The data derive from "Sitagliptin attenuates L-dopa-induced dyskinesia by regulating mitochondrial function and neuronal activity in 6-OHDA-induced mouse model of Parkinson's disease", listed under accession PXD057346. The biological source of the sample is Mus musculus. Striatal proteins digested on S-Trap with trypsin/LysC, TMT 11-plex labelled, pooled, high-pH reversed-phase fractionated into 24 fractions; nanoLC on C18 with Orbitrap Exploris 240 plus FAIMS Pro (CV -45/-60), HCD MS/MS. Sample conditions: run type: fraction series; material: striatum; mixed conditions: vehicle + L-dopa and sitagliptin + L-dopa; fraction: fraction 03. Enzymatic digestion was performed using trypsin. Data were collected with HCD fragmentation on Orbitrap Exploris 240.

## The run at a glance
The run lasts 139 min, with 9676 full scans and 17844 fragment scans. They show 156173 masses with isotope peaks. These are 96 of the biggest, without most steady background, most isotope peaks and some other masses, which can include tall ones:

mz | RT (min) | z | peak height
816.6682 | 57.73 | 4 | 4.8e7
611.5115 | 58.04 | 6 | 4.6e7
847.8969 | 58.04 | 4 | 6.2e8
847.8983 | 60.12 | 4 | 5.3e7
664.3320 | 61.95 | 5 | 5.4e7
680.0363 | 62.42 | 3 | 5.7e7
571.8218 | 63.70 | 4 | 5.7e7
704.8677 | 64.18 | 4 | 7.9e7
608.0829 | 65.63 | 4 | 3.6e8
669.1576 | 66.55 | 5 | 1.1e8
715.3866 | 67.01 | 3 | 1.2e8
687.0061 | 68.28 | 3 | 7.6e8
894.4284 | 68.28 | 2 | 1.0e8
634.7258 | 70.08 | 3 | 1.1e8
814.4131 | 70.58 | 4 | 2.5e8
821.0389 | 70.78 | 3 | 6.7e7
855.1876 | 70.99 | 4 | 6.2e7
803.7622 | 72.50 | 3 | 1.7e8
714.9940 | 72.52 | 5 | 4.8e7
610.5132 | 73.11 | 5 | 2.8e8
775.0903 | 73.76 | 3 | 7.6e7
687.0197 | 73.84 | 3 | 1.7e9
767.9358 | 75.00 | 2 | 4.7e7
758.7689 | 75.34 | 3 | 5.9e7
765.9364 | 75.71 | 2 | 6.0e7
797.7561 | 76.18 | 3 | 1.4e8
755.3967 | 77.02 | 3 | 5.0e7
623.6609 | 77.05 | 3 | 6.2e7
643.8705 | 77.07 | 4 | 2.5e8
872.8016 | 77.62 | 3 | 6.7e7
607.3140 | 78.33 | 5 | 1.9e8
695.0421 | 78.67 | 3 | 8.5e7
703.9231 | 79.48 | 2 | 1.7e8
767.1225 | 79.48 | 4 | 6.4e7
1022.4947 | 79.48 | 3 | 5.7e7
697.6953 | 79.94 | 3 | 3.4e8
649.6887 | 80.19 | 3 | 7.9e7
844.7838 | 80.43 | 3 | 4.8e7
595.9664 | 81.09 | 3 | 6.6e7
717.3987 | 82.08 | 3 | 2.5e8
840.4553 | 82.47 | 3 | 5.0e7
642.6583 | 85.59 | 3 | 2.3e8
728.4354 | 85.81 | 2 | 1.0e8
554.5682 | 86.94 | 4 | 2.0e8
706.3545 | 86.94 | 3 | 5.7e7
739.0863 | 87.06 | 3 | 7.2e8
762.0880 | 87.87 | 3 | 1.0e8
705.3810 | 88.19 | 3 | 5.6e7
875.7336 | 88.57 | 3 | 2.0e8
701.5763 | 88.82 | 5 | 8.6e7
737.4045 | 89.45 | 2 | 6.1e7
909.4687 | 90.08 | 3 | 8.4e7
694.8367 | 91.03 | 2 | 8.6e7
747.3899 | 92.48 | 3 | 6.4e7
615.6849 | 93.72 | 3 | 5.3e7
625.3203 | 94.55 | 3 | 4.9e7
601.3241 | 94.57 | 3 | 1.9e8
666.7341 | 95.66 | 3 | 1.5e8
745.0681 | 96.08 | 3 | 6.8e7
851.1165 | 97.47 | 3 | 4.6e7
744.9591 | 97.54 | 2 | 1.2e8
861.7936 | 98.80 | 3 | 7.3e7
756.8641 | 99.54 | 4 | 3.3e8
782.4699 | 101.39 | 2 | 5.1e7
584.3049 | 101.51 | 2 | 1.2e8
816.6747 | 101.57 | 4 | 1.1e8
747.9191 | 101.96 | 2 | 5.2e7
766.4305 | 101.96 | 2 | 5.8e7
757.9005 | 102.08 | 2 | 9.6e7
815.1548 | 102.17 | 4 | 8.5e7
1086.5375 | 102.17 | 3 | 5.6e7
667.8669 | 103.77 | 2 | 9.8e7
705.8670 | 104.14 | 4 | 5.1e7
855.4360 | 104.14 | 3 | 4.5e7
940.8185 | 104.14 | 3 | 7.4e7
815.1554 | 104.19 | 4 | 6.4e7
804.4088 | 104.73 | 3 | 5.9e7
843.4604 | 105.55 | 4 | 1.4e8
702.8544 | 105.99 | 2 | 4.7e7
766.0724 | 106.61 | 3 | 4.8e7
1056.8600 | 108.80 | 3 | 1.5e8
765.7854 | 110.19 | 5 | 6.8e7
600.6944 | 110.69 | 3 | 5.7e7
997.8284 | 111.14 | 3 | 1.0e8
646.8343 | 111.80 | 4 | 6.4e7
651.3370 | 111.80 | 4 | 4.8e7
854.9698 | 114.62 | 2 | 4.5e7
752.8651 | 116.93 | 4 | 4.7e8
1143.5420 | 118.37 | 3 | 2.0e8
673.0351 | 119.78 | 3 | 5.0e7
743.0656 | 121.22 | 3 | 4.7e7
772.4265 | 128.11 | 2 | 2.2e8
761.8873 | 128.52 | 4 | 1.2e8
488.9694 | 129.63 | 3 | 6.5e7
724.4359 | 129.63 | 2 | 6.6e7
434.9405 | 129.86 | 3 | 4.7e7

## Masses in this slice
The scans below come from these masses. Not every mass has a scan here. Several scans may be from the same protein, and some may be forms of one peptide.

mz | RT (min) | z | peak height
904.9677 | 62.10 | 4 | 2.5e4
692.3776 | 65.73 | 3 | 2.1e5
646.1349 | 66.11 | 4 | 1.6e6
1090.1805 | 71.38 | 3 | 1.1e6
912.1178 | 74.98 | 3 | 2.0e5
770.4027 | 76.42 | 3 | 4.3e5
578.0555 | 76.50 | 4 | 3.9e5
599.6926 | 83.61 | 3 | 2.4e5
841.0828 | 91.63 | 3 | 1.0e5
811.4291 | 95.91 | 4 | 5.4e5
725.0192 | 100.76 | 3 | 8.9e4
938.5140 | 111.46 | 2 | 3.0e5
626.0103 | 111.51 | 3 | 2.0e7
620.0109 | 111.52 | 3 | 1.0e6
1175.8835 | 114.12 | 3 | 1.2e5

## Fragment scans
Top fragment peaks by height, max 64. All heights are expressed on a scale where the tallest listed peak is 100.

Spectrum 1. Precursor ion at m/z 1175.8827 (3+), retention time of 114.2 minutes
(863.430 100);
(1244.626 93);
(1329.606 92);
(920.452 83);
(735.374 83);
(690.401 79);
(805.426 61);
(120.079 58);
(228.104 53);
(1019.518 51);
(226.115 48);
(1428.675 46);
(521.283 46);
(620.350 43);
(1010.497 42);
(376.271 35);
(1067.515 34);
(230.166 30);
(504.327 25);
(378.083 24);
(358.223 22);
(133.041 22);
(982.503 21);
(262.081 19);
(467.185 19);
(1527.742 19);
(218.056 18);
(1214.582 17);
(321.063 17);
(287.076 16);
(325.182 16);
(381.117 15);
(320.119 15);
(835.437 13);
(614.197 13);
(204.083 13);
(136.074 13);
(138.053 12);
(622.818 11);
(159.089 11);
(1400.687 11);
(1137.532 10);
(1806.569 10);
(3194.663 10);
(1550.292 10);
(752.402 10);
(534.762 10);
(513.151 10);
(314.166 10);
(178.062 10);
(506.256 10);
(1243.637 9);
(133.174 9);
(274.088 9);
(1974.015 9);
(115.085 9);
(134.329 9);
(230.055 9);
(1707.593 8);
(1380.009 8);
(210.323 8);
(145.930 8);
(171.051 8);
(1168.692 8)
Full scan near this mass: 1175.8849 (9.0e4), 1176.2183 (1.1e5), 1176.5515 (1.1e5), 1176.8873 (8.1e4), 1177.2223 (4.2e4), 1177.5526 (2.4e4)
Interpretation: [TMT6plex]-QYVDQFGFDVVTC[Carbamidomethyl]C[Carbamidomethyl]GYLPQVN[Deamidated]DWQK[TMT6plex] - 0.99
From: Ketosamine-3-kinase (Fn3krp, Q8K274)
Identified fragments:
imm F: 120.079
imm C(cam): 133.041
imm Y: 136.074
imm W: 159.089
internal-C[Carbamidomethyl]G: 218.056
internal-PQ: 226.115
cleaved tag: 230.166
internal-TC[Carbamidomethyl]: 262.081
internal-DVV: 314.166
internal-GFD: 320.119
internal-C[Carbamidomethyl]C[Carbamidomethyl]: 321.063
internal-PQV: 325.182
b1: 358.223
y1: 376.271
internal-C[Carbamidomethyl]C[Carbamidomethyl]G: 378.083
internal-C[Carbamidomethyl]GY: 381.117
internal-FGFD: 467.185
y2: 504.327
b2: 521.283
b3: 620.350
y8++: 622.818
y3: 690.401
b4: 735.374
y4: 805.426
a5: 835.437
b5: 863.430
y5: 920.452
a6: 982.503
b6: 1010.497
y6: 1019.518
b7: 1067.515
b8: 1214.582
y8: 1244.626
b9: 1329.606
a10: 1400.687
b10: 1428.675
b11: 1527.742

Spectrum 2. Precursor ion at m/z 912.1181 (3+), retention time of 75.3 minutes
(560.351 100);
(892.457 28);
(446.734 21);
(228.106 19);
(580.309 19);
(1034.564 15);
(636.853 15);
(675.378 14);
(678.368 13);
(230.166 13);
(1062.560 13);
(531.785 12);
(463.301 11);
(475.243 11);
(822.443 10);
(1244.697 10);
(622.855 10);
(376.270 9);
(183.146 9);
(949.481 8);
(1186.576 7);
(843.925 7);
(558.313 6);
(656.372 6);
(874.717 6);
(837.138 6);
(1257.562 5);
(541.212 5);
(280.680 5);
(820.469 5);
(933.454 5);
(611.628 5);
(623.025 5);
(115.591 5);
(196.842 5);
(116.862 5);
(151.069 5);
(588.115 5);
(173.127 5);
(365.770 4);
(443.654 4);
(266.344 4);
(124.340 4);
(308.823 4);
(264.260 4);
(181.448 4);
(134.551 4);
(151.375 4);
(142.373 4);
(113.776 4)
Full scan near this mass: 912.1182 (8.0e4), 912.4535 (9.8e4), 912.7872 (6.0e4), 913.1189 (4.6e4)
Interpretation: [TMT6plex]-YREVN[Deamidated]GLPIM[Oxidation]ESNYFDPSK[TMT6plex] - 0.98
From: NADH dehydrogenase [ubiquinone] 1 beta subcomplex subunit 11, mitochondrial (Ndufb11, O09111)
Identified fragments:
cleaved tag: 230.166
y3++: 280.680
y1: 376.270
b5++: 446.734
y2: 463.301
b6++: 475.243
b7++: 531.785
y3: 560.351
b8++: 580.309
b9++: 636.853
y4: 675.378
b3: 678.368
y5: 822.443
b5: 892.457
b6: 949.481
a7: 1034.564
b7: 1062.560
y8: 1186.576

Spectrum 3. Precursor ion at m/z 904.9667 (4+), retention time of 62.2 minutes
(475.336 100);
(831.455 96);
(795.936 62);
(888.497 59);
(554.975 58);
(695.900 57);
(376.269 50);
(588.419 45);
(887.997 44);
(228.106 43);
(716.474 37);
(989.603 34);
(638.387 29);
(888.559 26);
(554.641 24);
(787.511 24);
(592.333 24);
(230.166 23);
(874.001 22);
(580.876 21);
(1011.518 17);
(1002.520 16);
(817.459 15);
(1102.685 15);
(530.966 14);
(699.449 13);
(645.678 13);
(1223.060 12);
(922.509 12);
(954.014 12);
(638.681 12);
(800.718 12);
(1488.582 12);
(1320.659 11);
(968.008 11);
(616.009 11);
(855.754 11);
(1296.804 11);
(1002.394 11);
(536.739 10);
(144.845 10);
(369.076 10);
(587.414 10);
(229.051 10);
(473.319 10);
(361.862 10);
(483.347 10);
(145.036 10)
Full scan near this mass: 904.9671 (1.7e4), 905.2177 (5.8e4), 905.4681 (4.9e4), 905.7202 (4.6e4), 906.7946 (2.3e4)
Interpretation: [TMT6plex]-K[TMT6plex]K[TMT6plex]TDDDAEAIC[Carbamidomethyl]SM[Oxidation]C[Carbamidomethyl]N[Deamidated]ALTTAQIVK[TMT6plex] - 0.75; or [TMT6plex]-K[TMT6plex]K[TMT6plex]TDDDAEAIC[Carbamidomethyl]SM[Oxidation]C[Carbamidomethyl]NALTTAQIVK[TMT6plex] at M+1 - 0.15
A deamidated peptide is hard to tell from a heavier isotope of the unmodified one.
From: Unconventional myosin-Va (Myo5a, Q99104)
Identified fragments (first sequence):
cleaved tag: 230.166
y1: 376.269
y2: 475.336
b8+++: 530.966
b9+++: 554.641
b4++: 580.876
b1: 587.414
y3: 588.419
b10+++: 592.333
b5++: 638.387
b11+++: 645.678
b6++: 695.900
y4-NH3: 699.449
y4: 716.474
y5: 787.511
b8++: 795.936
b9++: 831.455
b10++: 887.997
b10++ M+1: 888.497
y6: 888.559
b11++: 968.008
y7: 989.603
b12-H2O++: 1002.520
b12++: 1011.518
y8: 1102.685

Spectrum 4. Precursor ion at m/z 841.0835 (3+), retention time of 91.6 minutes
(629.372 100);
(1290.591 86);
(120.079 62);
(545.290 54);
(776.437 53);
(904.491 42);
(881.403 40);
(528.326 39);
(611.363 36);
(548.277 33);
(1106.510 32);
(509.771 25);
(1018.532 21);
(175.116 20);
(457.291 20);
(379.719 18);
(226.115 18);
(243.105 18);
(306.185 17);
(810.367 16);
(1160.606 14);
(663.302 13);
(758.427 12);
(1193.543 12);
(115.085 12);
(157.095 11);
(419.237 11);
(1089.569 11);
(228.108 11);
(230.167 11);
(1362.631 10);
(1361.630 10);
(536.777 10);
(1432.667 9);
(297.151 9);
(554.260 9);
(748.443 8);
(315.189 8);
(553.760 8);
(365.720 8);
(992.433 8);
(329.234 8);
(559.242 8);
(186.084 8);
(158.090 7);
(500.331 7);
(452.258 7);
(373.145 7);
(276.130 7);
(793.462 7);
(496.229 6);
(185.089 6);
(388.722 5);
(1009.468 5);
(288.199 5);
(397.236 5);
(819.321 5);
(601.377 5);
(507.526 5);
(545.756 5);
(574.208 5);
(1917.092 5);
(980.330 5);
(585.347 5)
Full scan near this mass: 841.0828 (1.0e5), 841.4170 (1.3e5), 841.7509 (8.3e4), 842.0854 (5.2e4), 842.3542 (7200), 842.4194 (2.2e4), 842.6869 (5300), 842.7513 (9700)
Interpretation: [TMT6plex]-VQATFQNAAAPSPQAFDEMLR - 0.99
From: F-box only protein 31 (Fbxo31, Q3TQF0)
Identified fragments:
imm F: 120.079
internal-PS-CO: 157.095
y1-NH3: 158.090
y1: 175.116
internal-PS: 185.089
internal-NA: 186.084
internal-PQ: 226.115
cleaved tag: 230.167
internal-QN: 243.105
internal-FQ: 276.130
y2: 288.199
internal-PQA: 297.151
b1: 329.234
y3: 419.237
b2: 457.291
y8-H2O++: 496.229
a3: 500.331
b3: 528.326
y4: 548.277
y9++: 553.760
y9++ M+1: 554.260
internal-PQAFD: 559.242
a4: 601.377
b4-H2O: 611.363
b4: 629.372
y5: 663.302
a5: 748.443
b5-H2O: 758.427
b5: 776.437
y6: 810.367
y7: 881.403
b6: 904.491
y8-NH3: 992.433
y8: 1009.468
b7: 1018.532
b8: 1089.569
y9: 1106.510
b9: 1160.606
y10: 1193.543
y11: 1290.591
y12: 1361.630
y12 M+1: 1362.631
y13: 1432.667

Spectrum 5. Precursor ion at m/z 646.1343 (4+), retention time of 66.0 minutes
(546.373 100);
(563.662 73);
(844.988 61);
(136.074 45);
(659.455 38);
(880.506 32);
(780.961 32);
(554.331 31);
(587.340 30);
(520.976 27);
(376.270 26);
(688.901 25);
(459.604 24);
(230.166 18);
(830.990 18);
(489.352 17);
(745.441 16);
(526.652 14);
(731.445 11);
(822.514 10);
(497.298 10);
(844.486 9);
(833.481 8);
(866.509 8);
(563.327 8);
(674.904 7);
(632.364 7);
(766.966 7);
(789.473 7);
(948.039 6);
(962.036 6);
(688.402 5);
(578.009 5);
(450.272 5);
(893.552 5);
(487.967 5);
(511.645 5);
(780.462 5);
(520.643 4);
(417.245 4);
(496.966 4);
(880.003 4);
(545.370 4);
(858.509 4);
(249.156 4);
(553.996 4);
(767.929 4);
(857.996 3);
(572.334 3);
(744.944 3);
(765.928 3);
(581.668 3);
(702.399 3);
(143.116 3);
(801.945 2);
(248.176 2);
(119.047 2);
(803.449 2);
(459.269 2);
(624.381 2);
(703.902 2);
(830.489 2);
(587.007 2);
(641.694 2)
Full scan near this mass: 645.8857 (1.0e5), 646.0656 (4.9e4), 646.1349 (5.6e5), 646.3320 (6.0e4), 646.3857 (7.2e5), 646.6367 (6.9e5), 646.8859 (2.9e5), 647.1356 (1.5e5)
Interpretation: [TMT6plex]-MK[TMT6plex]DK[TMT6plex]GEIAQAYIGLK[TMT6plex] - 0.99
From: Unconventional myosin-Va (Myo5a, Q99104)
Identified fragments:
imm Y: 136.074
cleaved tag: 230.166
y1: 376.270
b3++: 417.245
b6+++: 459.604
y2: 489.352
b7+++: 497.298
b8+++: 520.976
y3: 546.373
b9+++: 563.662
b10+++: 587.340
b5++: 624.381
b11+++: 641.694
y4: 659.455
b6++: 688.901
b7++: 745.441
b8++: 780.961
y5: 822.514
b3: 833.481
b9++: 844.988
y12-NH3++: 866.509
b10++: 880.506
y6: 893.552
b11++: 962.036

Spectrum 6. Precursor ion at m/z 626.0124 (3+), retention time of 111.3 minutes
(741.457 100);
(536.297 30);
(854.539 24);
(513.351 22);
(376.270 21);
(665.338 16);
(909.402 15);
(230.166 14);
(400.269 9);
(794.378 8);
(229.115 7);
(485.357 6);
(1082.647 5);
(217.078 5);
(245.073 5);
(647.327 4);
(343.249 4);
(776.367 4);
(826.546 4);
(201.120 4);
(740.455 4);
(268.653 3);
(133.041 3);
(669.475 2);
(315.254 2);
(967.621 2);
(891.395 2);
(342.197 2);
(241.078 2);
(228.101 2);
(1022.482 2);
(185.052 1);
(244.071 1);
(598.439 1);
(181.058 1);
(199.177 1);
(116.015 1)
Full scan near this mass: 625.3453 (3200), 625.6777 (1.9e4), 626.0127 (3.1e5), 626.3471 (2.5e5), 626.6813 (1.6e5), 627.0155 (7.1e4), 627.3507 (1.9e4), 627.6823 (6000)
Interpretation: [TMT6plex]-LGILDLLDEEC[Carbamidomethyl]K[TMT6plex] - 0.99
From: Unconventional myosin-Va (Myo5a, Q99104) (or a close relative)
Identified fragments:
imm C(cam): 133.041
internal-LD-CO: 201.120
internal-DE-CO: 217.078
internal-LD: 229.115
cleaved tag: 230.166
internal-DE: 245.073
y2++: 268.653
a1: 315.254
internal-ILD: 342.197
b1: 343.249
y1: 376.270
b2: 400.269
a3: 485.357
b3: 513.351
y2: 536.297
y3-H2O: 647.327
y3: 665.338
b5: 741.457
y4-H2O: 776.367
y4: 794.378
a6: 826.546
b6: 854.539
y5-H2O: 891.395
y5: 909.402
b7: 967.621
y6: 1022.482
b8: 1082.647

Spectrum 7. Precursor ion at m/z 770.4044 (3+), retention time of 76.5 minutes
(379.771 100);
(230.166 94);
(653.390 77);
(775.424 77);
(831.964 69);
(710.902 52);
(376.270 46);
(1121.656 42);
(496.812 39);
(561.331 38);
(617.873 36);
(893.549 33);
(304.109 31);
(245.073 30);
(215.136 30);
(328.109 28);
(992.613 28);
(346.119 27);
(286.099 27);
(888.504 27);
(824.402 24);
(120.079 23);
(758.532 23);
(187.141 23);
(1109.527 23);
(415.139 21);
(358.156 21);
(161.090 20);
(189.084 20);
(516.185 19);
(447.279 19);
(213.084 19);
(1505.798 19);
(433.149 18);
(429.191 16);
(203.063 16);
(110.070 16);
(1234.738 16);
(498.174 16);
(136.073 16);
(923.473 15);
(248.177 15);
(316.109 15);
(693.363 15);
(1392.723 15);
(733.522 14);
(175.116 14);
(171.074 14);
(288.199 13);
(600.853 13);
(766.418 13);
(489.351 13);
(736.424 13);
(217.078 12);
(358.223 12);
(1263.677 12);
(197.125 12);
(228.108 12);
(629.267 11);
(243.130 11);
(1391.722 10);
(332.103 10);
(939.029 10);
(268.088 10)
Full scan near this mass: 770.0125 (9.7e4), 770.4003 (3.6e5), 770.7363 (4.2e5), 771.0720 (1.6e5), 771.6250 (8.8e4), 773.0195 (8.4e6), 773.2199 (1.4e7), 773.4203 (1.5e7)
Interpretation: TSDETLLEDAIEVC[Carbamidomethyl]K[TMT6plex]K[TMT6plex] - 0.99
From: Ubiquitin carboxyl-terminal hydrolase isozyme L3 (Uchl3, Q9JKB1)
Identified fragments:
a2: 161.090
b2-H2O: 171.074
internal-TL-CO: 187.141
b2: 189.084
internal-TL-H2O: 197.125
internal-SD: 203.063
internal-TL: 215.136
internal-DE-CO: 217.078
cleaved tag: 230.166
internal-LE: 243.130
internal-DE: 245.073
b3-H2O: 286.099
b3: 304.109
internal-EDA: 316.109
internal-DET-H2O: 328.109
internal-SDE: 332.103
internal-DET: 346.119
internal-LED: 358.156
y1: 376.270
b4-H2O: 415.139
internal-LEDA: 429.191
b4: 433.149
y3++: 447.279
y4++: 496.812
b5-H2O: 516.185
y5++: 561.331
y6++: 617.873
b6-H2O: 629.267
y7++: 653.390
y8++: 710.902
y2: 733.522
y9-H2O++: 766.418
y9++: 775.424
y10++: 831.964
y11++: 888.504
y3: 893.549
y12++: 939.029
y4: 992.613
y5: 1121.656
y6: 1234.738

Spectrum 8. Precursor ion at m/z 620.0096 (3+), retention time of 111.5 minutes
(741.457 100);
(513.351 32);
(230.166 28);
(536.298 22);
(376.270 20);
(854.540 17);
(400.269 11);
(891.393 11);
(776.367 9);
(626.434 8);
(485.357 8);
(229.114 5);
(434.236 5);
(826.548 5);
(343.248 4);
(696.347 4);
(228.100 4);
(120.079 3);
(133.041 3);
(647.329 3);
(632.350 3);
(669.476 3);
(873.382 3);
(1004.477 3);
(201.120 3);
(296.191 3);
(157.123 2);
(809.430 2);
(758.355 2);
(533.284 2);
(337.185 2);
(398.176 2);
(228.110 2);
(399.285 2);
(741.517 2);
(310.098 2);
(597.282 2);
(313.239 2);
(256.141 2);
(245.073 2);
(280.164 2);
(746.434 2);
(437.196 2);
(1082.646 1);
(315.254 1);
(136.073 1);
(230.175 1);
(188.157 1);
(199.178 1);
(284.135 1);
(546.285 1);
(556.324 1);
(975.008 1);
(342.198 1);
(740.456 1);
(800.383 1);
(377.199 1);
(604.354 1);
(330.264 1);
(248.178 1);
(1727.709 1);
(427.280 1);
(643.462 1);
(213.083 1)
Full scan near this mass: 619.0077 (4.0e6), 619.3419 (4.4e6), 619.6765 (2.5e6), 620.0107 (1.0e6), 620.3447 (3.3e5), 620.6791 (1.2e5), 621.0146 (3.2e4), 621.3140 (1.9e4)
Relative to scan 6, the neutral mass is about 18.01 Da lighter. The peaks in common include scan 6's b1, b2, b3, b5, b6, b8, y1 and y2. Moved by the same mass: that scan's y3 to 647.329, y4 to 776.367, y5 to 891.393, y6 to 1004.477.
Interpretation: [TMT6plex]-LGILDLLDEE[Dehydrated]C[Carbamidomethyl]K[TMT6plex] - 0.60; or [TMT6plex]-LGILDLLDE[Dehydrated]EC[Carbamidomethyl]K[TMT6plex] - 0.30
Localization is not certain.
From: Unconventional myosin-Va (Myo5a, Q99104) (or a close relative)
Identified fragments (first sequence):
imm C(cam): 133.041
internal-LD-CO: 201.120
internal-LD: 229.114
cleaved tag: 230.166
internal-DE: 245.073
a1: 315.254
internal-ILD: 342.198
b1: 343.248
y1: 376.270
b2: 400.269
y5-H2O++: 437.196
a3: 485.357
b3: 513.351
y2: 536.298
b4: 626.434
y3: 647.329
b5: 741.457
y4-H2O: 758.355
y4: 776.367
a6: 826.548
b6: 854.540
y5-H2O: 873.382
y5: 891.393
y6: 1004.477
b8: 1082.646

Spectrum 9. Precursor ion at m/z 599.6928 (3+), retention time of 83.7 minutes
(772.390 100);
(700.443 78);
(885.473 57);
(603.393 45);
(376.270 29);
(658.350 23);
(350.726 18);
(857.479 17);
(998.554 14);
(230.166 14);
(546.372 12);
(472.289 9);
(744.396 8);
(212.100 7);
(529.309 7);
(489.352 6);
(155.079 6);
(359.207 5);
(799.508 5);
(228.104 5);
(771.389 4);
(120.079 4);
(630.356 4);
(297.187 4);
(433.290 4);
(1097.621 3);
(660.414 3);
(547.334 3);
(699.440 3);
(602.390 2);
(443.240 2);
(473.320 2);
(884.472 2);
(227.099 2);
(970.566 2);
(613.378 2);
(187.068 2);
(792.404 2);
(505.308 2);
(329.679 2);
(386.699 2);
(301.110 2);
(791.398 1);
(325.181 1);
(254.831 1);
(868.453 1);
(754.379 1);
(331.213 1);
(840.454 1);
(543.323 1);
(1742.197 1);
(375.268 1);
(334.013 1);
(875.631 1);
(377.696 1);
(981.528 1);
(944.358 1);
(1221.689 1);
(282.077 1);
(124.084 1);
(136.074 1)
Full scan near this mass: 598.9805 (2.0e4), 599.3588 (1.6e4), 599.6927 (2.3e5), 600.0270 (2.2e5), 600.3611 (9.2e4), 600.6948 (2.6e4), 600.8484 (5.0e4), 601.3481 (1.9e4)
Interpretation: no peptide assigned

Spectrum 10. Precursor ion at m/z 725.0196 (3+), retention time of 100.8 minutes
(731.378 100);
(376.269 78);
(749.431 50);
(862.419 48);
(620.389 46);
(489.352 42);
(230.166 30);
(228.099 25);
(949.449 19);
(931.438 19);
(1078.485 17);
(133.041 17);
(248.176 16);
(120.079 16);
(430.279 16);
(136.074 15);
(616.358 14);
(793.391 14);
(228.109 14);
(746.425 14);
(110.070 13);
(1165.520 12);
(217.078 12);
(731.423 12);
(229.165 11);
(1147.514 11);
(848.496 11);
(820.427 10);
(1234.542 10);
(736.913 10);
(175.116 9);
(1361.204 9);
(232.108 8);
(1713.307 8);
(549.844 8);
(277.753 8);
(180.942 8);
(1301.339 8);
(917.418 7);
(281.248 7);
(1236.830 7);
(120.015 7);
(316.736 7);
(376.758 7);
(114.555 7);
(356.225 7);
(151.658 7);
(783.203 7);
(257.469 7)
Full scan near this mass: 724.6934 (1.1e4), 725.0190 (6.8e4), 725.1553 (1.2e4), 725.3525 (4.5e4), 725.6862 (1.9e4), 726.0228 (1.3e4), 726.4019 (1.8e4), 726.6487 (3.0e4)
Interpretation: [TMT6plex]-SLWDMSESC[Carbamidomethyl]VEMLK[TMT6plex] - 0.99
From: Centrosomal protein of 97 kDa (Cep97, Q9CZ62)
Identified fragments:
imm C(cam): 133.041
internal-SE: 217.078
cleaved tag: 230.166
y1: 376.269
b2: 430.279
y2: 489.352
b3: 616.358
y3: 620.389
b4: 731.378
y4-H2O: 731.423
y4: 749.431
y5: 848.496
b5: 862.419
b6-H2O: 931.438
b6: 949.449
b7: 1078.485
b8-H2O: 1147.514
b8: 1165.520

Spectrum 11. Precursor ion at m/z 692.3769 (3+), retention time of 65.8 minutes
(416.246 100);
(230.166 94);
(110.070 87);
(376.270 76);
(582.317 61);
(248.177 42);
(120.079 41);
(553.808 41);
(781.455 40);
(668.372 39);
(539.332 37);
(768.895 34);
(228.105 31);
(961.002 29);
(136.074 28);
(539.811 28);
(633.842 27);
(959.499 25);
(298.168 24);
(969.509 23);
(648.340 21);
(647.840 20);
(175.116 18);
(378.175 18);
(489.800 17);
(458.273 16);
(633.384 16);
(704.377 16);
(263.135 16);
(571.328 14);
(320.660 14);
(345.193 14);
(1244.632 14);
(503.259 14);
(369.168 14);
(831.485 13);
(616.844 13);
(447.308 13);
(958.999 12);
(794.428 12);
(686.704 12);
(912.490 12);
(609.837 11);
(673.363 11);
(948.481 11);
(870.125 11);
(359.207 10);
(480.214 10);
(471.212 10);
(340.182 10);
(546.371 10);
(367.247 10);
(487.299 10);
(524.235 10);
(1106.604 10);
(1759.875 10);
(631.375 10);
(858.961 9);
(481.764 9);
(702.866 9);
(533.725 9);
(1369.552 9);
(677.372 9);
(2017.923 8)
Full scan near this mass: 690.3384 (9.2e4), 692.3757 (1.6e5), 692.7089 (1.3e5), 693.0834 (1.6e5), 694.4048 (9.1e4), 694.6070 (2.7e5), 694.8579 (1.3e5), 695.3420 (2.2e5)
Interpretation: [TMT6plex]-EK[TMT6plex]DFQGMLEYK[TMT6plex] - 0.99
From: Unconventional myosin-Va (Myo5a, Q99104)
Identified fragments:
imm F: 120.079
imm Y: 136.074
cleaved tag: 230.166
b1: 359.207
y1: 376.270
b3++: 416.246
y2: 539.332
b5++: 553.808
b6++: 582.317
b7++: 647.840
b7++ M+1: 648.340
y3: 668.372
precursor-NH3+++: 686.704
b8++: 704.377
b9++: 768.895
y4: 781.455
b3: 831.485
y10++: 858.961
y5: 912.490
y6: 969.509
b5: 1106.604
y8: 1244.632

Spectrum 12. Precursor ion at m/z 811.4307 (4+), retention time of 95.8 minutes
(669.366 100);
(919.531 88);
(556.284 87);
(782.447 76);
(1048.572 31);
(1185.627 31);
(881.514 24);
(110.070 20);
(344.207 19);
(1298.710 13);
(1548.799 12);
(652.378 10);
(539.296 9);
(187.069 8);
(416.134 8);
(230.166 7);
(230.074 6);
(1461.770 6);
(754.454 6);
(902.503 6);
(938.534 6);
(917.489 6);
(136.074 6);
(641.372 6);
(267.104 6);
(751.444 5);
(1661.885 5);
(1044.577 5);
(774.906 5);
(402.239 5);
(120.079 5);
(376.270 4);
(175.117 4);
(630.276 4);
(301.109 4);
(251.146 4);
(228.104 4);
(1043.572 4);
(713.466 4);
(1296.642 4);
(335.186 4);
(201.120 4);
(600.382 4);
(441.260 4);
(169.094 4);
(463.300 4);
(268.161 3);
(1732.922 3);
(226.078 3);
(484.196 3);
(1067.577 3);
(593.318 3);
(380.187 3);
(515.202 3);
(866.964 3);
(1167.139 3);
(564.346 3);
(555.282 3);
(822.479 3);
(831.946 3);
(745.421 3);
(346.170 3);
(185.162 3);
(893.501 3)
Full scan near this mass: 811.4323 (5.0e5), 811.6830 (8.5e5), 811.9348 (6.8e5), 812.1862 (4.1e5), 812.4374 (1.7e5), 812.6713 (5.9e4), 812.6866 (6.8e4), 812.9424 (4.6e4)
Interpretation: [TMT6plex]-NPDILVGENDLTALSYLHEPAVLHNLR - 0.99
From: Unconventional myosin-Va (Myo5a, Q99104)
Identified fragments:
imm H: 110.070
imm Y: 136.074
internal-PA: 169.094
y1: 175.117
internal-GE: 187.069
internal-LS: 201.120
internal-ND: 230.074
cleaved tag: 230.166
internal-LH: 251.146
internal-HE: 267.104
internal-PAV: 268.161
internal-GEN: 301.109
b1: 344.207
internal-LHE: 380.187
y3: 402.239
internal-GEND: 416.134
b2: 441.260
y4: 539.296
b3: 556.284
y10++: 593.318
a4: 641.372
y5: 652.378
b4: 669.366
y6: 751.444
a5: 754.454
y13++: 774.906
b5: 782.447
y7: 822.479
y15++: 866.964
b6: 881.514
y8-NH3: 902.503
y16++: 917.489
y8: 919.531
b7: 938.534
y9: 1048.572
b8: 1067.577
y10: 1185.627
b10: 1296.642
y11: 1298.710
y12: 1461.770
y13: 1548.799
y14: 1661.885
y15: 1732.922

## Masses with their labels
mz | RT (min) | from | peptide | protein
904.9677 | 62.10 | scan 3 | [TMT6plex]-K[TMT6plex]K[TMT6plex]TDDDAEAIC[Carbamidomethyl]SM[Oxidation]C[Carbamidomethyl]N[Deamidated]ALTTAQIVK[TMT6plex] (uncertain) | Myo5a
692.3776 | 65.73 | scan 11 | [TMT6plex]-EK[TMT6plex]DFQGMLEYK[TMT6plex] | Myo5a
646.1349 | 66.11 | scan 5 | [TMT6plex]-MK[TMT6plex]DK[TMT6plex]GEIAQAYIGLK[TMT6plex] | Myo5a
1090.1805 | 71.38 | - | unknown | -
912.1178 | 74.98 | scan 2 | [TMT6plex]-YREVN[Deamidated]GLPIM[Oxidation]ESNYFDPSK[TMT6plex] | Ndufb11
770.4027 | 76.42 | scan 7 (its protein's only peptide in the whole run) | TSDETLLEDAIEVC[Carbamidomethyl]K[TMT6plex]K[TMT6plex] | Uchl3 (rests on one peptide)
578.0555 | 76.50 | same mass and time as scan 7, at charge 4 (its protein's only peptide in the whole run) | TSDETLLEDAIEVC[Carbamidomethyl]K[TMT6plex]K[TMT6plex] | Uchl3 (rests on one peptide)
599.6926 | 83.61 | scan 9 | unknown | -
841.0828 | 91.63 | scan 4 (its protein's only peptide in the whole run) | [TMT6plex]-VQATFQNAAAPSPQAFDEMLR | Fbxo31 (rests on one peptide)
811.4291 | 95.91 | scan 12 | [TMT6plex]-NPDILVGENDLTALSYLHEPAVLHNLR | Myo5a
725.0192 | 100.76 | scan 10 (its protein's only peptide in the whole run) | [TMT6plex]-SLWDMSESC[Carbamidomethyl]VEMLK[TMT6plex] | Cep97 (rests on one peptide)
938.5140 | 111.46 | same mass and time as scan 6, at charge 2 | [TMT6plex]-LGILDLLDEEC[Carbamidomethyl]K[TMT6plex] | Myo5a (or a close relative)
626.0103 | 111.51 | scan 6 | [TMT6plex]-LGILDLLDEEC[Carbamidomethyl]K[TMT6plex] | Myo5a (or a close relative)
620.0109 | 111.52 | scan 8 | [TMT6plex]-LGILDLLDEE[Dehydrated]C[Carbamidomethyl]K[TMT6plex] (site uncertain) | Myo5a (or a close relative)
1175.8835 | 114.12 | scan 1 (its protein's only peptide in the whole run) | [TMT6plex]-QYVDQFGFDVVTC[Carbamidomethyl]C[Carbamidomethyl]GYLPQVN[Deamidated]DWQK[TMT6plex] | Fn3krp (rests on one peptide)

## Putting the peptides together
- Scans 3, 5, 6, 8, 11 and 12: 5 peptides of Unconventional myosin-Va (Myo5a, Q99104). These scans cover residues 64-90, 503-514, 1302-1316, 1468-1478 and 1756-1779 of its 1853 residues. 1 of the peptides could also come from a close relative.